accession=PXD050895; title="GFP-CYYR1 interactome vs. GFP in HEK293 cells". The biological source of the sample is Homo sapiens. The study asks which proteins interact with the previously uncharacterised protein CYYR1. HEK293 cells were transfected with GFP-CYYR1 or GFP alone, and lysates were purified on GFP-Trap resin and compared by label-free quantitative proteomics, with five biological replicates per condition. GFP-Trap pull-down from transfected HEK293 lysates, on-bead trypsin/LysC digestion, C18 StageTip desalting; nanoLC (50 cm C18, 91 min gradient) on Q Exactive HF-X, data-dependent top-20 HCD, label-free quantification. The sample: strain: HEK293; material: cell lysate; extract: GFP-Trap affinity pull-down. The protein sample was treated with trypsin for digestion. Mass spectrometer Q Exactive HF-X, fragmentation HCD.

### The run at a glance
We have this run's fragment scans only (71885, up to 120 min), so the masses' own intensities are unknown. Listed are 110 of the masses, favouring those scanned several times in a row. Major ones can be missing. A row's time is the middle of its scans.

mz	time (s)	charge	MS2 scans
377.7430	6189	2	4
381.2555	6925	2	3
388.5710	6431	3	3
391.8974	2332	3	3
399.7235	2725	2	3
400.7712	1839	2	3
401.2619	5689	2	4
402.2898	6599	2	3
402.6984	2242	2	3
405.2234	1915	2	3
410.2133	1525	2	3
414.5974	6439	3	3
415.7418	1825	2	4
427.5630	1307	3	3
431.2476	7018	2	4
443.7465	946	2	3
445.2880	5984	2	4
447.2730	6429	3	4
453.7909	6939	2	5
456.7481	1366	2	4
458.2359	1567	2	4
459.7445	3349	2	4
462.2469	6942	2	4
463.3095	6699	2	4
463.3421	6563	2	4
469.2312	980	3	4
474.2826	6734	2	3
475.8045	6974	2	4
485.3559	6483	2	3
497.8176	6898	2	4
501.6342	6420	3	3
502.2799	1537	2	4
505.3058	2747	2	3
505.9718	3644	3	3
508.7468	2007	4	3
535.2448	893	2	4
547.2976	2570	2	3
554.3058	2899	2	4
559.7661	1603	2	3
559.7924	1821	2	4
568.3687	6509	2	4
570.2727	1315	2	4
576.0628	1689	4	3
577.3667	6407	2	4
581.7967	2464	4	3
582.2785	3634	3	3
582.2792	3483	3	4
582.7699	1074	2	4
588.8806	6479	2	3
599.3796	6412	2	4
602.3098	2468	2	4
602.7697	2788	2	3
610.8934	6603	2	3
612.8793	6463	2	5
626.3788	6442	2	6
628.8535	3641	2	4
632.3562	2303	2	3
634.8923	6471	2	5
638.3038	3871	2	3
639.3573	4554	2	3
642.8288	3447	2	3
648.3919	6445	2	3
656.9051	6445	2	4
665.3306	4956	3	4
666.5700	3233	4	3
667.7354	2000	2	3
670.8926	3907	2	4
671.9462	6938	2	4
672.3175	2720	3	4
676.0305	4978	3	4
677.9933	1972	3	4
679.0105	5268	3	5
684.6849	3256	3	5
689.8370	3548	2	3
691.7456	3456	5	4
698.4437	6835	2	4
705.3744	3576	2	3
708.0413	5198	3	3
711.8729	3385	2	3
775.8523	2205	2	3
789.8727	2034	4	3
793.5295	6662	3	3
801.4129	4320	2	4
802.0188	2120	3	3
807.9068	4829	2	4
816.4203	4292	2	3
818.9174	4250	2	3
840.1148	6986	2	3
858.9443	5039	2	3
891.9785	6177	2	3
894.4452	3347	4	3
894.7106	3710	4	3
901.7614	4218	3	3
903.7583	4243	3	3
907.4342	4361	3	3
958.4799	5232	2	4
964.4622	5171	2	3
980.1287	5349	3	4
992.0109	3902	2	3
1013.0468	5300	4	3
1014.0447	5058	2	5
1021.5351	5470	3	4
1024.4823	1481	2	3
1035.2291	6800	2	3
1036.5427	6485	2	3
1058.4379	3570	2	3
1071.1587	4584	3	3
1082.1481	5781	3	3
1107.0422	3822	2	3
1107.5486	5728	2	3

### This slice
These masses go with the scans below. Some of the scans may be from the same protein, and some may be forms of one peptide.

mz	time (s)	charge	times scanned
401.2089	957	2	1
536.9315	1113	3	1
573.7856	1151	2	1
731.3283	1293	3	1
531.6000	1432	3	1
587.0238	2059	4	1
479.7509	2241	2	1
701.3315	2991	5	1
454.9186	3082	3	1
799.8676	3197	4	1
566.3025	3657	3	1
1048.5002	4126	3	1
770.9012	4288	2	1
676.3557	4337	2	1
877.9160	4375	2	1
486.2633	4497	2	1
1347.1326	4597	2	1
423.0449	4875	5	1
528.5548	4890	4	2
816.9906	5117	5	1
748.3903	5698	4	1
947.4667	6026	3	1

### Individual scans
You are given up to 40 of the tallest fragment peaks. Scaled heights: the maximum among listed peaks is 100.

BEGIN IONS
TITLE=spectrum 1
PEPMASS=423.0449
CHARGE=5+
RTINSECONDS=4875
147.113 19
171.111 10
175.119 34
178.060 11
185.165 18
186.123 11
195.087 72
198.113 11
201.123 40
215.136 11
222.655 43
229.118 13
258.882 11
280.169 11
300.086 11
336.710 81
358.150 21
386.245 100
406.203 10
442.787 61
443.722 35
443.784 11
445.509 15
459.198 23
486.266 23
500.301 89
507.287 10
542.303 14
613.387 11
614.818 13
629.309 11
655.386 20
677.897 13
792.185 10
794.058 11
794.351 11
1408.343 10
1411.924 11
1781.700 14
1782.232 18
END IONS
Peptide matches:
* GHYTIGKEIIDLVLDRIR - 0.99
Protein: Tubulin alpha-1B chain (TUBA1B, P68363) (or a close relative)
Ions assigned: int(IG) 171.111, y1 175.119, int(GK) 186.123, b2 195.087, int(ID-CO) 201.123, y3^2 222.655, int(ID) 229.118, y4^2 280.169, y5^2 336.710, b3 358.150, y6^2 386.245, y7^2 442.787, b8^2 443.722, b4 459.198, y8^2 500.301, y4-NH3 542.303, y10^2 613.387, b6 629.309, y5-NH3 655.386

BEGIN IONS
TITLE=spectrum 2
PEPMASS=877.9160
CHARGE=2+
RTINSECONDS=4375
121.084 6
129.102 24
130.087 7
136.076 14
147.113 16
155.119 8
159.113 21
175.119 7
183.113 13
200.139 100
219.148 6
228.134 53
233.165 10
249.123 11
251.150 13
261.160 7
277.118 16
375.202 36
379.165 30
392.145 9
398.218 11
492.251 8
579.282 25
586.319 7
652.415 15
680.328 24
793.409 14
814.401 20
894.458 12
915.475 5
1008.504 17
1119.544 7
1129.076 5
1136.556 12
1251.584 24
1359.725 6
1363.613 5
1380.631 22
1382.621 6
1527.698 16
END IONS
Peptide matches:
* NLFEDQNTLTSICEK - 0.99
Protein: Exportin-2 (CSE1L, P55060)
Ions assigned: y1-H2O 129.102, y1-NH3 130.087, y1 147.113, a2 200.139, b2 228.134, int(LF-CO) 233.165, int(FE-CO) 249.123, int(LF) 261.160, int(FE) 277.118, b3 375.202, y3 379.165, int(FED) 392.145, y4 492.251, y5 579.282, y6 680.328, y7 793.409, y8 894.458, y9 1008.504, y10-NH3 1119.544, y10 1136.556, y11 1251.584, y12-NH3 1363.613, y12 1380.631, y13 1527.698

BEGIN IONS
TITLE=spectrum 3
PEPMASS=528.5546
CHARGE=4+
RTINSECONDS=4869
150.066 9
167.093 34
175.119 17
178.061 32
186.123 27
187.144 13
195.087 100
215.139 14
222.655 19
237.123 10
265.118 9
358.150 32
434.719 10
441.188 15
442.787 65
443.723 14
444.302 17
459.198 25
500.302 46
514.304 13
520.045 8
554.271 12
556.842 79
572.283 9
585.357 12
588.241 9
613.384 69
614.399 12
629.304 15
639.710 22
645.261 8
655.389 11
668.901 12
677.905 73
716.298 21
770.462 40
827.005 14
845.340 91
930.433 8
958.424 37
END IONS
The same neutral mass as scan 1, at another charge and at about the same time. Recurring here: scan 1's b4, b6, b8^2, y1, y3^2, y7^2, y8^2 and y10^2.
Peptide matches:
* GHYTIGKEIIDLVLDRIR - 0.99
Protein: Tubulin alpha-1B chain (TUBA1B, P68363) (or a close relative)
Ions assigned: a2 167.093, y1 175.119, int(GK) 186.123, int(TI-CO) 187.144, b2 195.087, int(TI) 215.139, y3^2 222.655, int(YT-CO) 237.123, int(YT) 265.118, b3 358.150, b8-H2O^2 434.719, b4-H2O 441.188, y7^2 442.787, b8^2 443.723, y3 444.302, b4 459.198, y8^2 500.302, b5-H2O 554.271, y9^2 556.842, b5 572.283, y15^3 585.357, y10^2 613.384, b6 629.304, y16^3 639.710, y5-NH3 655.389, y11-H2O^2 668.901, y11^2 677.905, y13^2 770.462, y14^2 827.005

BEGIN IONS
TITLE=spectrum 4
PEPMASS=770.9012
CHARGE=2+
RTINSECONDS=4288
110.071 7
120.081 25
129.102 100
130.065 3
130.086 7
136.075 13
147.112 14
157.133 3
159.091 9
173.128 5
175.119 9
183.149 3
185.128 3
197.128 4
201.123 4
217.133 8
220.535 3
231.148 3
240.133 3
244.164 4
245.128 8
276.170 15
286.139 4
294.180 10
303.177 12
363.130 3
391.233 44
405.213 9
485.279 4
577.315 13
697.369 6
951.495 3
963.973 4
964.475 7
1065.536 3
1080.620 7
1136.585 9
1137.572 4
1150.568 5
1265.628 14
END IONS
Peptide matches:
* FKEANNFLWPFK - 0.99
Protein: Large ribosomal subunit protein uL30 (RPL7, P18124)
Ions assigned: F immonium 120.081, y1-H2O 129.102, y1-NH3 130.086, y1 147.112, W immonium 159.091, int(PF-CO) 217.133, int(PF) 245.128, b2 276.170, y2 294.180, y3 391.233, b3 405.213, y4 577.315, y11^2 697.369, y9 1136.585, b9 1150.568, y10 1265.628

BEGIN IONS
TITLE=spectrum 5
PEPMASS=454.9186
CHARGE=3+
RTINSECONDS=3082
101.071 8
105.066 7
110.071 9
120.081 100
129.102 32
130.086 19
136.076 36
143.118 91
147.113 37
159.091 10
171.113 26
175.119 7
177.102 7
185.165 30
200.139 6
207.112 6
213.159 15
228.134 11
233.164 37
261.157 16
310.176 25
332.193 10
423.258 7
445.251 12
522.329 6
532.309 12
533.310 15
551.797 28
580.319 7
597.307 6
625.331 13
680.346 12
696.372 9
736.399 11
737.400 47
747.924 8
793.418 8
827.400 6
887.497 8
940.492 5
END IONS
Peptide matches:
* LFSQDHLVIYK - 0.99
Protein: ADP-ribose pyrophosphatase, mitochondrial (NUDT9, Q9BW91)
Ions assigned: Q immonium 101.071, H immonium 110.071, F immonium 120.081, y1-H2O 129.102, y1-NH3 130.086, Y immonium 136.076, y1 147.113, int(LV-CO) 185.165, int(LV) 213.159, a2 233.164, b2 261.157, y2 310.176, y3 423.258, y4 522.329, y9^2 551.797, y10^2 625.331, y7 887.497, b8 940.492
Further peaks fit a co-eluting peptide: GLGFSIAGGK/2 at m/z 453.76, with b2 171.113, b3 228.134, y4 332.193, y6 532.309, y8 736.399

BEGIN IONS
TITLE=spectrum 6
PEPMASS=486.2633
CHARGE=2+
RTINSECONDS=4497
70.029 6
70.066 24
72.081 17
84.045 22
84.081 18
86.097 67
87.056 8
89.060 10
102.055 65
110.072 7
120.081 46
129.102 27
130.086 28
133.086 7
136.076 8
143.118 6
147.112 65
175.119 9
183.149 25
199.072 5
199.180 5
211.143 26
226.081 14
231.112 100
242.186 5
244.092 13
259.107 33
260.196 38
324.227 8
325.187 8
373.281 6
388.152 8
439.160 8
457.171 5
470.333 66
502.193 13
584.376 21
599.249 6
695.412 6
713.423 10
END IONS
Peptide matches:
* [Gln->pyro-Glu]-QFENPIIK - 0.99
Protein: E3 ubiquitin-protein ligase makorin-2 (MKRN2, Q9H000)
Ions assigned: P immonium 70.066, a1 84.045, K-NH3 immonium 84.081, L/I immonium 86.097, N immonium 87.056, E immonium 102.055, F immonium 120.081, y1-H2O 129.102, y1-NH3 130.086, y1 147.112, int(PI-CO) 183.149, int(PI) 211.143, int(EN-H2O) 226.081, a2 231.112, y2-H2O 242.186, int(EN) 244.092, b2 259.107, y2 260.196, int(PII) 324.227, int(NPI) 325.187, y3 373.281, b3 388.152, y4 470.333, b4 502.193, y5 584.376, b5 599.249, y6-H2O 695.412, y6 713.423

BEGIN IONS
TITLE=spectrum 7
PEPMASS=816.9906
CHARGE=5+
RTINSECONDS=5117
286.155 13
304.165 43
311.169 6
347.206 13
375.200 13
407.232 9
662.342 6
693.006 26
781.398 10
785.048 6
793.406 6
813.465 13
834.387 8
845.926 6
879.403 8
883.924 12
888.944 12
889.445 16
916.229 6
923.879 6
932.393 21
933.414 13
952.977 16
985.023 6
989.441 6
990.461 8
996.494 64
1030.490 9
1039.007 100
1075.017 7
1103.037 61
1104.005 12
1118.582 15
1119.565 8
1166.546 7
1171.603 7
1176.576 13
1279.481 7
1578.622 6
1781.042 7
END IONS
Peptide matches:
* WVEGITSEGYHYYYDLISGASQWEKPEGFQGDLKK - 0.60
Protein: WW domain-binding protein 4 (WBP4, O75554), if the peptide is right
Ions assigned: b2 286.155, y13^2 781.398, y15^2 888.944, y15^2 isotope 889.445, b15^2 932.393, y17^2 952.977, y18^2 996.494, y10 1118.582

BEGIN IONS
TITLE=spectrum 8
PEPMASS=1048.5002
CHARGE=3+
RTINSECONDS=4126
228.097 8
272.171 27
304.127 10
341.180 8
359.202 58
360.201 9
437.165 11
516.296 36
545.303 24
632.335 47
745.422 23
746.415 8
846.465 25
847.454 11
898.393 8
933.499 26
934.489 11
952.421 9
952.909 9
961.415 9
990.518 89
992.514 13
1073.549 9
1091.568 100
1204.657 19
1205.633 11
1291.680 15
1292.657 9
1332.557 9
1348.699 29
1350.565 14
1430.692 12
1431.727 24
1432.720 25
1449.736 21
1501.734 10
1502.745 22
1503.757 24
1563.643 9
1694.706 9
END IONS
Peptide matches:
* SSFDSTTAESHSLSGSLTGSLTGSTLSSVSPR - 0.90
Protein: 5'-AMP-activated protein kinase catalytic subunit alpha-2 (PRKAA2, P54646)
Ions assigned: y2 272.171, b3-H2O 304.127, y3 359.202, b4 437.165, y5 545.303, y6 632.335, y7 745.422, y8 846.465, b18^2 898.393, y9 933.499, b20-H2O^2 961.415, y10 990.518, y11-H2O 1073.549, y11 1091.568, y12 1204.657, y13 1291.680, b13-H2O 1332.557, y14 1348.699, b13 1350.565, y15-H2O 1431.727, y15-NH3 1432.720, y15 1449.736, b16-H2O 1563.643

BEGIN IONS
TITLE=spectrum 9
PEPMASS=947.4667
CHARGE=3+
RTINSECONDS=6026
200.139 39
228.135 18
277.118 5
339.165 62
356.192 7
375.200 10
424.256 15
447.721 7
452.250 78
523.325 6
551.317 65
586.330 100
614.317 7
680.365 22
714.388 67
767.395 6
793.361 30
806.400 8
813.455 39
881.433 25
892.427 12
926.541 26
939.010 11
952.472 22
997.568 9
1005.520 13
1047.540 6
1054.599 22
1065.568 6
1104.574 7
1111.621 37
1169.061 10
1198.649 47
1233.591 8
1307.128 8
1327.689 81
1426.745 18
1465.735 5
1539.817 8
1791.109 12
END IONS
Peptide matches:
* NLFEDQNTLTSICEKVIVPNMEFR - 0.90
Protein: Exportin-2 (CSE1L, P55060)
Ions assigned: a2 200.139, b2 228.135, b3 375.200, y6 793.361, y7 892.427, y8 1005.520, y18^2 1047.540, y9 1104.574, y20^2 1169.061, y21^2 1233.591, y22^2 1307.128

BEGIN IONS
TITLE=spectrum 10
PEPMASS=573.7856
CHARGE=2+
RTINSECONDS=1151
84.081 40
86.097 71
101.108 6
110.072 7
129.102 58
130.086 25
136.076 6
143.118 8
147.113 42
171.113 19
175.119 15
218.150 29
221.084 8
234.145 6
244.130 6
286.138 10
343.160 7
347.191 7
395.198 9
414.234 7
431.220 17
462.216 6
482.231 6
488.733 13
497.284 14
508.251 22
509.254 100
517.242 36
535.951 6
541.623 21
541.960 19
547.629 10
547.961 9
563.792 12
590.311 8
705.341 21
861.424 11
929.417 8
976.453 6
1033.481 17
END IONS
Peptide matches:
* LGDGVDKDEAK - 0.99
Protein: Cytochrome c oxidase assembly factor 7 (COA7, Q96BR5)
Ions assigned: K-NH3 immonium 84.081, L/I immonium 86.097, K immonium 101.108, y1-H2O 129.102, y1-NH3 130.086, a2 143.118, y1 147.113, b2 171.113, y2 218.150, int(DK) 244.130, b3 286.138, b4 343.160, y3 347.191, y8^2 431.220, y4 462.216, y9^2 488.733, y10^2 517.242, y5 590.311, y6 705.341, y8 861.424, b9 929.417, y9 976.453, y10 1033.481

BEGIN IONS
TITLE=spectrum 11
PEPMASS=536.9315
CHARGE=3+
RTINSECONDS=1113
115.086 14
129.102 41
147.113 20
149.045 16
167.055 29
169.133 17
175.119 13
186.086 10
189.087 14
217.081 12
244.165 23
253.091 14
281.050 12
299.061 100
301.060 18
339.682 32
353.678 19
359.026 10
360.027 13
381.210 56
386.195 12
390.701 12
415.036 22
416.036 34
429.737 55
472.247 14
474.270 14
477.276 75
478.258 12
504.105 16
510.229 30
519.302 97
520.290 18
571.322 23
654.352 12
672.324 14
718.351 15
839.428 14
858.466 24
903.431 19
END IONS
Peptide matches:
* KEHDPVGQM[Oxidation]VNNPK - 0.99
Protein: Exportin-2 (CSE1L, P55060)
Ions assigned: y1-H2O 129.102, y1 147.113, y2 244.165, b6^2 353.678, y4 472.247, b4 510.229, y5 571.322, y6-CH4SO 654.352, y6 718.351, y8 903.431

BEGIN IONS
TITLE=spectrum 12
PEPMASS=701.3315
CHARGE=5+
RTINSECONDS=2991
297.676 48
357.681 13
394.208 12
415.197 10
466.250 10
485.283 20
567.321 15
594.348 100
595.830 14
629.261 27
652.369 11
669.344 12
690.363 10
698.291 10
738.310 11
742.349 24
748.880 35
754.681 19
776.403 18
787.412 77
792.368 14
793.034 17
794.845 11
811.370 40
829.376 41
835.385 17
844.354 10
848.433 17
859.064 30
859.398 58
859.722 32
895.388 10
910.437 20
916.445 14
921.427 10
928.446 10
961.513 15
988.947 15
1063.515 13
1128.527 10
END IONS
Peptide matches:
* AYHEQLSVAEITNACFEPANQM[Oxidation]VKCDPRHGK - 0.90
Protein: Tubulin alpha-1B chain (TUBA1B, P68363) (or a close relative)
Ions assigned: y5^2 297.676, b7^2 415.197, y5 594.348, b5 629.261, b6 742.349, y20^3 754.681, y21^3 792.368, b7-H2O 811.370, b7 829.376, y22^3 835.385, y23^3 859.064, y23^3 isotope 859.398, b8-H2O 910.437, b8 928.446, b10 1128.527

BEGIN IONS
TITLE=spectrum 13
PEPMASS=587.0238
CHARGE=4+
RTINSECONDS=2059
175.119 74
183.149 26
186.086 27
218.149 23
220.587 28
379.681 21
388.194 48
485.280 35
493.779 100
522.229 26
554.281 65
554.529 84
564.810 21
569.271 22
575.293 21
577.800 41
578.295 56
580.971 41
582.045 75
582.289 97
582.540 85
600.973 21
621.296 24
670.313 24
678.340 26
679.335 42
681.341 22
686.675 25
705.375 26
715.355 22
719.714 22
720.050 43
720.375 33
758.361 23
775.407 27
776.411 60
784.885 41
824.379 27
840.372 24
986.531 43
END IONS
Peptide matches: unassigned

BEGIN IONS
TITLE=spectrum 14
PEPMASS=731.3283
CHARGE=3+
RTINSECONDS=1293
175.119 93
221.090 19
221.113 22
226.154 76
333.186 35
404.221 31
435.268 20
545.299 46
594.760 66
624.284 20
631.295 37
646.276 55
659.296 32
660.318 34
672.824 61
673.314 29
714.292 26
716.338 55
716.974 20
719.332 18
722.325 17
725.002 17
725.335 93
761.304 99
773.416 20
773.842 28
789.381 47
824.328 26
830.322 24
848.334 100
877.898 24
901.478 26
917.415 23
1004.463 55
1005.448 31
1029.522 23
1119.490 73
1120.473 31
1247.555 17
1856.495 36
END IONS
Peptide matches:
* TDRGTDDSPKDSQEDLQER - 0.99
Protein: Transcription elongation factor A protein-like 3 (TCEAL3, Q969E4) (or a close relative)
Ions assigned: y1 175.119, int(PK) 226.154, y4 545.299, b11^2 594.760, b6 646.276, y11^2 672.824, y12^2 716.338, p-H2O^3 725.335, b7 761.304, y13^2 773.842, y6 789.381, b15^2 824.328, b8-H2O 830.322, b8 848.334, y7 917.415, y8 1004.463, y9 1119.490

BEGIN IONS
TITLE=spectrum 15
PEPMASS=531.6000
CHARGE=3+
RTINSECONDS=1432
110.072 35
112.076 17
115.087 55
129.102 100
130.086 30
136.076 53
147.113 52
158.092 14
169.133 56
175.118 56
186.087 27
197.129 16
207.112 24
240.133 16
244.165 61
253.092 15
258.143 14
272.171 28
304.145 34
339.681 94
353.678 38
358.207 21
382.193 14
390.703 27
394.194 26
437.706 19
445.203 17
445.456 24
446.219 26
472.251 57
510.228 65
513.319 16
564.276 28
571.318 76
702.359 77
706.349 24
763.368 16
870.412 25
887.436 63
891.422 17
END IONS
Compared with scan 11, the neutral mass is about 15.99 Da lighter. The peaks in common include that scan's b4, b6^2, y1, y2, y4 and y5. Shifted by that mass: scan 11's y6 to 702.359, y8 to 887.436.
Peptide matches:
* KEHDPVGQMVNNPK - 0.99
Protein: Exportin-2 (CSE1L, P55060)
Ions assigned: H immonium 110.072, y1-H2O 129.102, y1-NH3 130.086, y1 147.113, int(GQ-CO) 158.092, int(PV-CO) 169.133, int(GQ) 186.087, int(PV) 197.129, b2-H2O 240.133, y2 244.165, int(HD) 253.092, b2 258.143, b5^2 304.145, b6^2 353.678, y3 358.207, b7^2 382.193, b8-NH3^2 437.706, b8^2 446.219, y4 472.251, b4 510.228, y5 571.318, y6 702.359, b6 706.349, b7 763.368, y8-NH3 870.412, y8 887.436, b8 891.422

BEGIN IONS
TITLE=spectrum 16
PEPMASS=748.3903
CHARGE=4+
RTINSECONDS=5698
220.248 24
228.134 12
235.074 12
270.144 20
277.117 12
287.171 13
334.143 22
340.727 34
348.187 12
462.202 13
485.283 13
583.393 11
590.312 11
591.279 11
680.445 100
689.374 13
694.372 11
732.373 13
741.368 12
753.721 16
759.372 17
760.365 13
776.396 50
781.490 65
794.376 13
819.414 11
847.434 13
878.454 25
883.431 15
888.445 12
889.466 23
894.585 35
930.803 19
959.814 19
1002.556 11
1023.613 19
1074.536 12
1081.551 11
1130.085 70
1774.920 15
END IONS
Peptide matches:
* LSSASTGKPPLSVEDDFEKLIWEISGGK - 0.90
Protein: Zinc finger CCCH domain-containing protein 11A (ZC3H11A, O75152)
Ions assigned: b3-H2O 270.144, int(TGK) 287.171, y4 348.187, y6 590.312, y20^3 753.721, y7-NH3 759.372, y7 776.396, y15^2 883.431, y8 889.466, y26^3 930.803, y27^3 959.814, y9 1002.556, y19^2 1081.551, y20^2 1130.085

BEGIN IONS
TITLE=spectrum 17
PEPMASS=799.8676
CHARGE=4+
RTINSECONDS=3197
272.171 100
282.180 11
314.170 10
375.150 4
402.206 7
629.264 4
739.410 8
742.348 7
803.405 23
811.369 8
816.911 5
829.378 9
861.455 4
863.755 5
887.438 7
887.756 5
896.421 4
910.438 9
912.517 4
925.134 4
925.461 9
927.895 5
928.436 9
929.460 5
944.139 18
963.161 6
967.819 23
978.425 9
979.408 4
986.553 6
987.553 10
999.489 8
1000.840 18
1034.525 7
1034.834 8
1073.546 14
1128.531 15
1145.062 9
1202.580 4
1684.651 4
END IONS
Peptide matches:
* AYHEQLSVAEITNACFEPANQM[Dioxidation]VKCDPR - 0.25
* AYHEQLSVAEITNACFEPANQMVKC[Dioxidation]DPR - 0.05
* AYHEQLSVAEITNAC[Dioxidation]FEPANQMVKCDPR - 0.05
Protein: Tubulin alpha-1B chain (TUBA1B, P68363) (or a close relative), if the peptide is right
Ions assigned (first sequence): y2 272.171, int(AEI) 314.170, b5 629.264, b6 742.348, b7-H2O 811.369, b7 829.378, b8-H2O 910.438, y16^2 927.895, b8 928.436, y17^2 978.425, b9 999.489, b10 1128.531

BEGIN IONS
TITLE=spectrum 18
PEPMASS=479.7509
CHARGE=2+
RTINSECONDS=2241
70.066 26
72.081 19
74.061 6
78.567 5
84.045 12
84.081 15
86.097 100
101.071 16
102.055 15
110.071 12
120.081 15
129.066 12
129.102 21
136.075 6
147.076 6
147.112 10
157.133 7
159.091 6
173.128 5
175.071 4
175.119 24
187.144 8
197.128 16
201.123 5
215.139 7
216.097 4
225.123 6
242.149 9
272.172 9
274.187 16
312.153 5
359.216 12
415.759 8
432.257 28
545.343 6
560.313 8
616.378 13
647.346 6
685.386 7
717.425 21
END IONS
Peptide matches:
* [Gln->pyro-Glu]-QLSSQGTVR - 0.99
Protein: E3 ubiquitin-protein ligase makorin-2 (MKRN2, Q9H000)
Ions assigned: V immonium 72.081, T immonium 74.061, a1 84.045, L/I immonium 86.097, Q immonium 101.071, int(SS-CO) 147.076, int(LS-CO) 173.128, int(SS) 175.071, y1 175.119, a2 197.128, int(LS) 201.123, int(SQ) 216.097, b2 225.123, y2 274.187, b3 312.153, y4 432.257, y5 560.313, y6 647.346

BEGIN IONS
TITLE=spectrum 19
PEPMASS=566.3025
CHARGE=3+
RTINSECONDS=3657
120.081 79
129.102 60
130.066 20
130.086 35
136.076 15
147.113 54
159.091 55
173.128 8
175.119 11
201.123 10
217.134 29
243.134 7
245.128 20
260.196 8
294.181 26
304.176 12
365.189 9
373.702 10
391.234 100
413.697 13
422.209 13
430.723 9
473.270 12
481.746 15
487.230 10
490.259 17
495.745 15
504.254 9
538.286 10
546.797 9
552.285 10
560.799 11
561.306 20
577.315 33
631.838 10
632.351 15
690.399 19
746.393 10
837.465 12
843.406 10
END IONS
Compared with scan 4, the neutral mass is about 156.10 Da heavier. Shared peaks include scan 4's y1, y2, y3 and y4.
Peptide matches:
* RFKEANNFLWPFK - 0.99
Protein: Large ribosomal subunit protein uL30 (RPL7, P18124)
Ions assigned: F immonium 120.081, y1-H2O 129.102, y1-NH3 130.086, y1 147.113, W immonium 159.091, int(PF-CO) 217.134, int(PF) 245.128, y2 294.181, b2 304.176, b6-NH3^2 365.189, b6^2 373.702, y3 391.234, b7-NH3^2 422.209, b7^2 430.723, b8-NH3^2 495.745, b8^2 504.254, b9-NH3^2 552.285, b9^2 560.799, y4 577.315, b5 632.351, y5 690.399, b6 746.393, y6 837.465, b7-NH3 843.406

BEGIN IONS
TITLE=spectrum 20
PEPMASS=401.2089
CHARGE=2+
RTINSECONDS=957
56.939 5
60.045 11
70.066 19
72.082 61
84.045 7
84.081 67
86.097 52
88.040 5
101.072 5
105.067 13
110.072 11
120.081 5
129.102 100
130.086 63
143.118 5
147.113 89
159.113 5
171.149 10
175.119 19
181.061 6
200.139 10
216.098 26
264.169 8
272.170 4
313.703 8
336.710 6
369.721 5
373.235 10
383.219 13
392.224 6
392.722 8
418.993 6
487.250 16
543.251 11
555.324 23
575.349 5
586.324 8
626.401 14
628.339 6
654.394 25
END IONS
Peptide matches:
* SQVPNEK - 0.85
Protein: ADP-ribose pyrophosphatase, mitochondrial (NUDT9, Q9BW91)
Ions assigned: a1 60.045, P immonium 70.066, V immonium 72.082, E-H2O immonium 84.045, K-NH3 immonium 84.081, Q immonium 101.072, y1-H2O 129.102, y1-NH3 130.086, y1 147.113, b2 216.098, y4 487.250, y5 586.324

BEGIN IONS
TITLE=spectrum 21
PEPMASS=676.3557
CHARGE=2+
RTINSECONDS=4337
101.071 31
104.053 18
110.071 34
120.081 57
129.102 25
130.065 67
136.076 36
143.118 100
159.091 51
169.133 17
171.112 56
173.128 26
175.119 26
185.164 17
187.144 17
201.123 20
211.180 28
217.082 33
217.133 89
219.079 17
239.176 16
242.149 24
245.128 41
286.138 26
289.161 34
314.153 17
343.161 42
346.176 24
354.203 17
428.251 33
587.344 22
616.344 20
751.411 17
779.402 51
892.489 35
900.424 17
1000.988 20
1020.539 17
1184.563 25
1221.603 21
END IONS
Peptide matches:
* MSLQLYLVDNR - 0.99
Protein: 5'-AMP-activated protein kinase catalytic subunit alpha-2 (PRKAA2, P54646)
Ions assigned: Q immonium 101.071, M immonium 104.053, Y immonium 136.076, y1 175.119, b2 219.079, y2 289.161, b3-H2O 314.153, y5 616.344, y6 779.402, y7 892.489, y8 1020.539

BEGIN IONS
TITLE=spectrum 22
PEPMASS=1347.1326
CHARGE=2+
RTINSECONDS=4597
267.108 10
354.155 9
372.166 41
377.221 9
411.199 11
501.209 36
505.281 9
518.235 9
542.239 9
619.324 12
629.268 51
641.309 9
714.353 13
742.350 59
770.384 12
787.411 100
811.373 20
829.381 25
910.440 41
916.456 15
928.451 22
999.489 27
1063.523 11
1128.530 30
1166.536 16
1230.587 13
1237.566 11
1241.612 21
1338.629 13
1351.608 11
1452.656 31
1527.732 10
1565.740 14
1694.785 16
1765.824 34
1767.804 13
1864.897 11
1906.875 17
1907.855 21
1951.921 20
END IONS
Relative to scan 12, this peptide measures about 809.37 Da lighter. The peaks in common include that scan's b5, b6, b7, b8 and b10.
Peptide matches:
* AYHEQLSVAEITNACFEPANQMVK - 0.99
Protein: Tubulin alpha-1B chain (TUBA1B, P68363) (or a close relative)
Ions assigned: int(HE) 267.108, b3-H2O 354.155, b3 372.166, y3 377.221, int(PANQ) 411.199, b4 501.209, y4 505.281, int(PANQM) 542.239, y5 619.324, b5 629.268, int(PANQMV) 641.309, a6 714.353, b6 742.350, y7-NH3 770.384, y7 787.411, b7-H2O 811.373, b7 829.381, b8-H2O 910.440, y8 916.456, b8 928.451, b9 999.489, y9 1063.523, b10 1128.530, y10 1166.536, y11 1237.566, b11 1241.612, p-NH3^2 1338.629, y12 1351.608, y13 1452.656, b14 1527.732, y14 1565.740, y15 1694.785, y16 1765.824, y17 1864.897, b17 1906.875, y18 1951.921

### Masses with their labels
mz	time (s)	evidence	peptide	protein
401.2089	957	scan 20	SQVPNEK	NUDT9
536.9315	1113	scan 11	KEHDPVGQM[Oxidation]VNNPK	CSE1L
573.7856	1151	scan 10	LGDGVDKDEAK	COA7
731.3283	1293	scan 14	TDRGTDDSPKDSQEDLQER	TCEAL3 (or a close relative)
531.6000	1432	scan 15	KEHDPVGQMVNNPK	CSE1L
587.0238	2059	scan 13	not assigned	-
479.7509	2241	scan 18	[Gln->pyro-Glu]-QLSSQGTVR	MKRN2
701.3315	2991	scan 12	AYHEQLSVAEITNACFEPANQM[Oxidation]VKCDPRHGK	TUBA1B (or a close relative)
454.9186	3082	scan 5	LFSQDHLVIYK	NUDT9
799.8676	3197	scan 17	AYHEQLSVAEITNACFEPANQM[Dioxidation]VKCDPR (only a guess)	TUBA1B (or a close relative), if the peptide is right
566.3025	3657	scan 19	RFKEANNFLWPFK	RPL7
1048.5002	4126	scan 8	SSFDSTTAESHSLSGSLTGSLTGSTLSSVSPR	PRKAA2
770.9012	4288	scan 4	FKEANNFLWPFK	RPL7
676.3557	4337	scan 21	MSLQLYLVDNR	PRKAA2
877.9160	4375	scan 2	NLFEDQNTLTSICEK	CSE1L
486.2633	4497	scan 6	[Gln->pyro-Glu]-QFENPIIK	MKRN2
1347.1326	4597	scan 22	AYHEQLSVAEITNACFEPANQMVK	TUBA1B (or a close relative)
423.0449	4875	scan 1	GHYTIGKEIIDLVLDRIR	TUBA1B (or a close relative)
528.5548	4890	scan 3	GHYTIGKEIIDLVLDRIR	TUBA1B (or a close relative)
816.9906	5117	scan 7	WVEGITSEGYHYYYDLISGASQWEKPEGFQGDLKK (uncertain)	WBP4, if the peptide is right
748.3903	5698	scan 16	LSSASTGKPPLSVEDDFEKLIWEISGGK	ZC3H11A
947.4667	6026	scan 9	NLFEDQNTLTSICEKVIVPNMEFR	CSE1L

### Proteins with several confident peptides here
- Scans 1, 3, 12 and 22: 3 peptides of Tubulin alpha-1B chain (TUBA1B, P68363). These scans cover residues 106-123 and 281-311 of its 451 residues. Each could also come from a close relative. Scan 17 may belong here too.
- Scans 2, 9, 11 and 15: 3 peptides of Exportin-2 (CSE1L, P55060). These scans cover residues 332-355 and 912-925 of its 971 residues.
- Scans 4 and 19: 2 peptides of Large ribosomal subunit protein uL30 (RPL7, P18124). These scans cover residues 200-212 of its 248 residues.
- Scans 5 and 20: 2 peptides of ADP-ribose pyrophosphatase, mitochondrial (NUDT9, Q9BW91). These scans cover residues 78-84 and 256-266 of its 350 residues.
- Scans 6 and 18: 2 peptides of E3 ubiquitin-protein ligase makorin-2 (MKRN2, Q9H000). These scans cover residues 279-286 and 363-371 of its 416 residues.
- Scans 8 and 21: 2 peptides of 5'-AMP-activated protein kinase catalytic subunit alpha-2 (PRKAA2, P54646). These scans cover residues 453-463 and 500-531 of its 552 residues.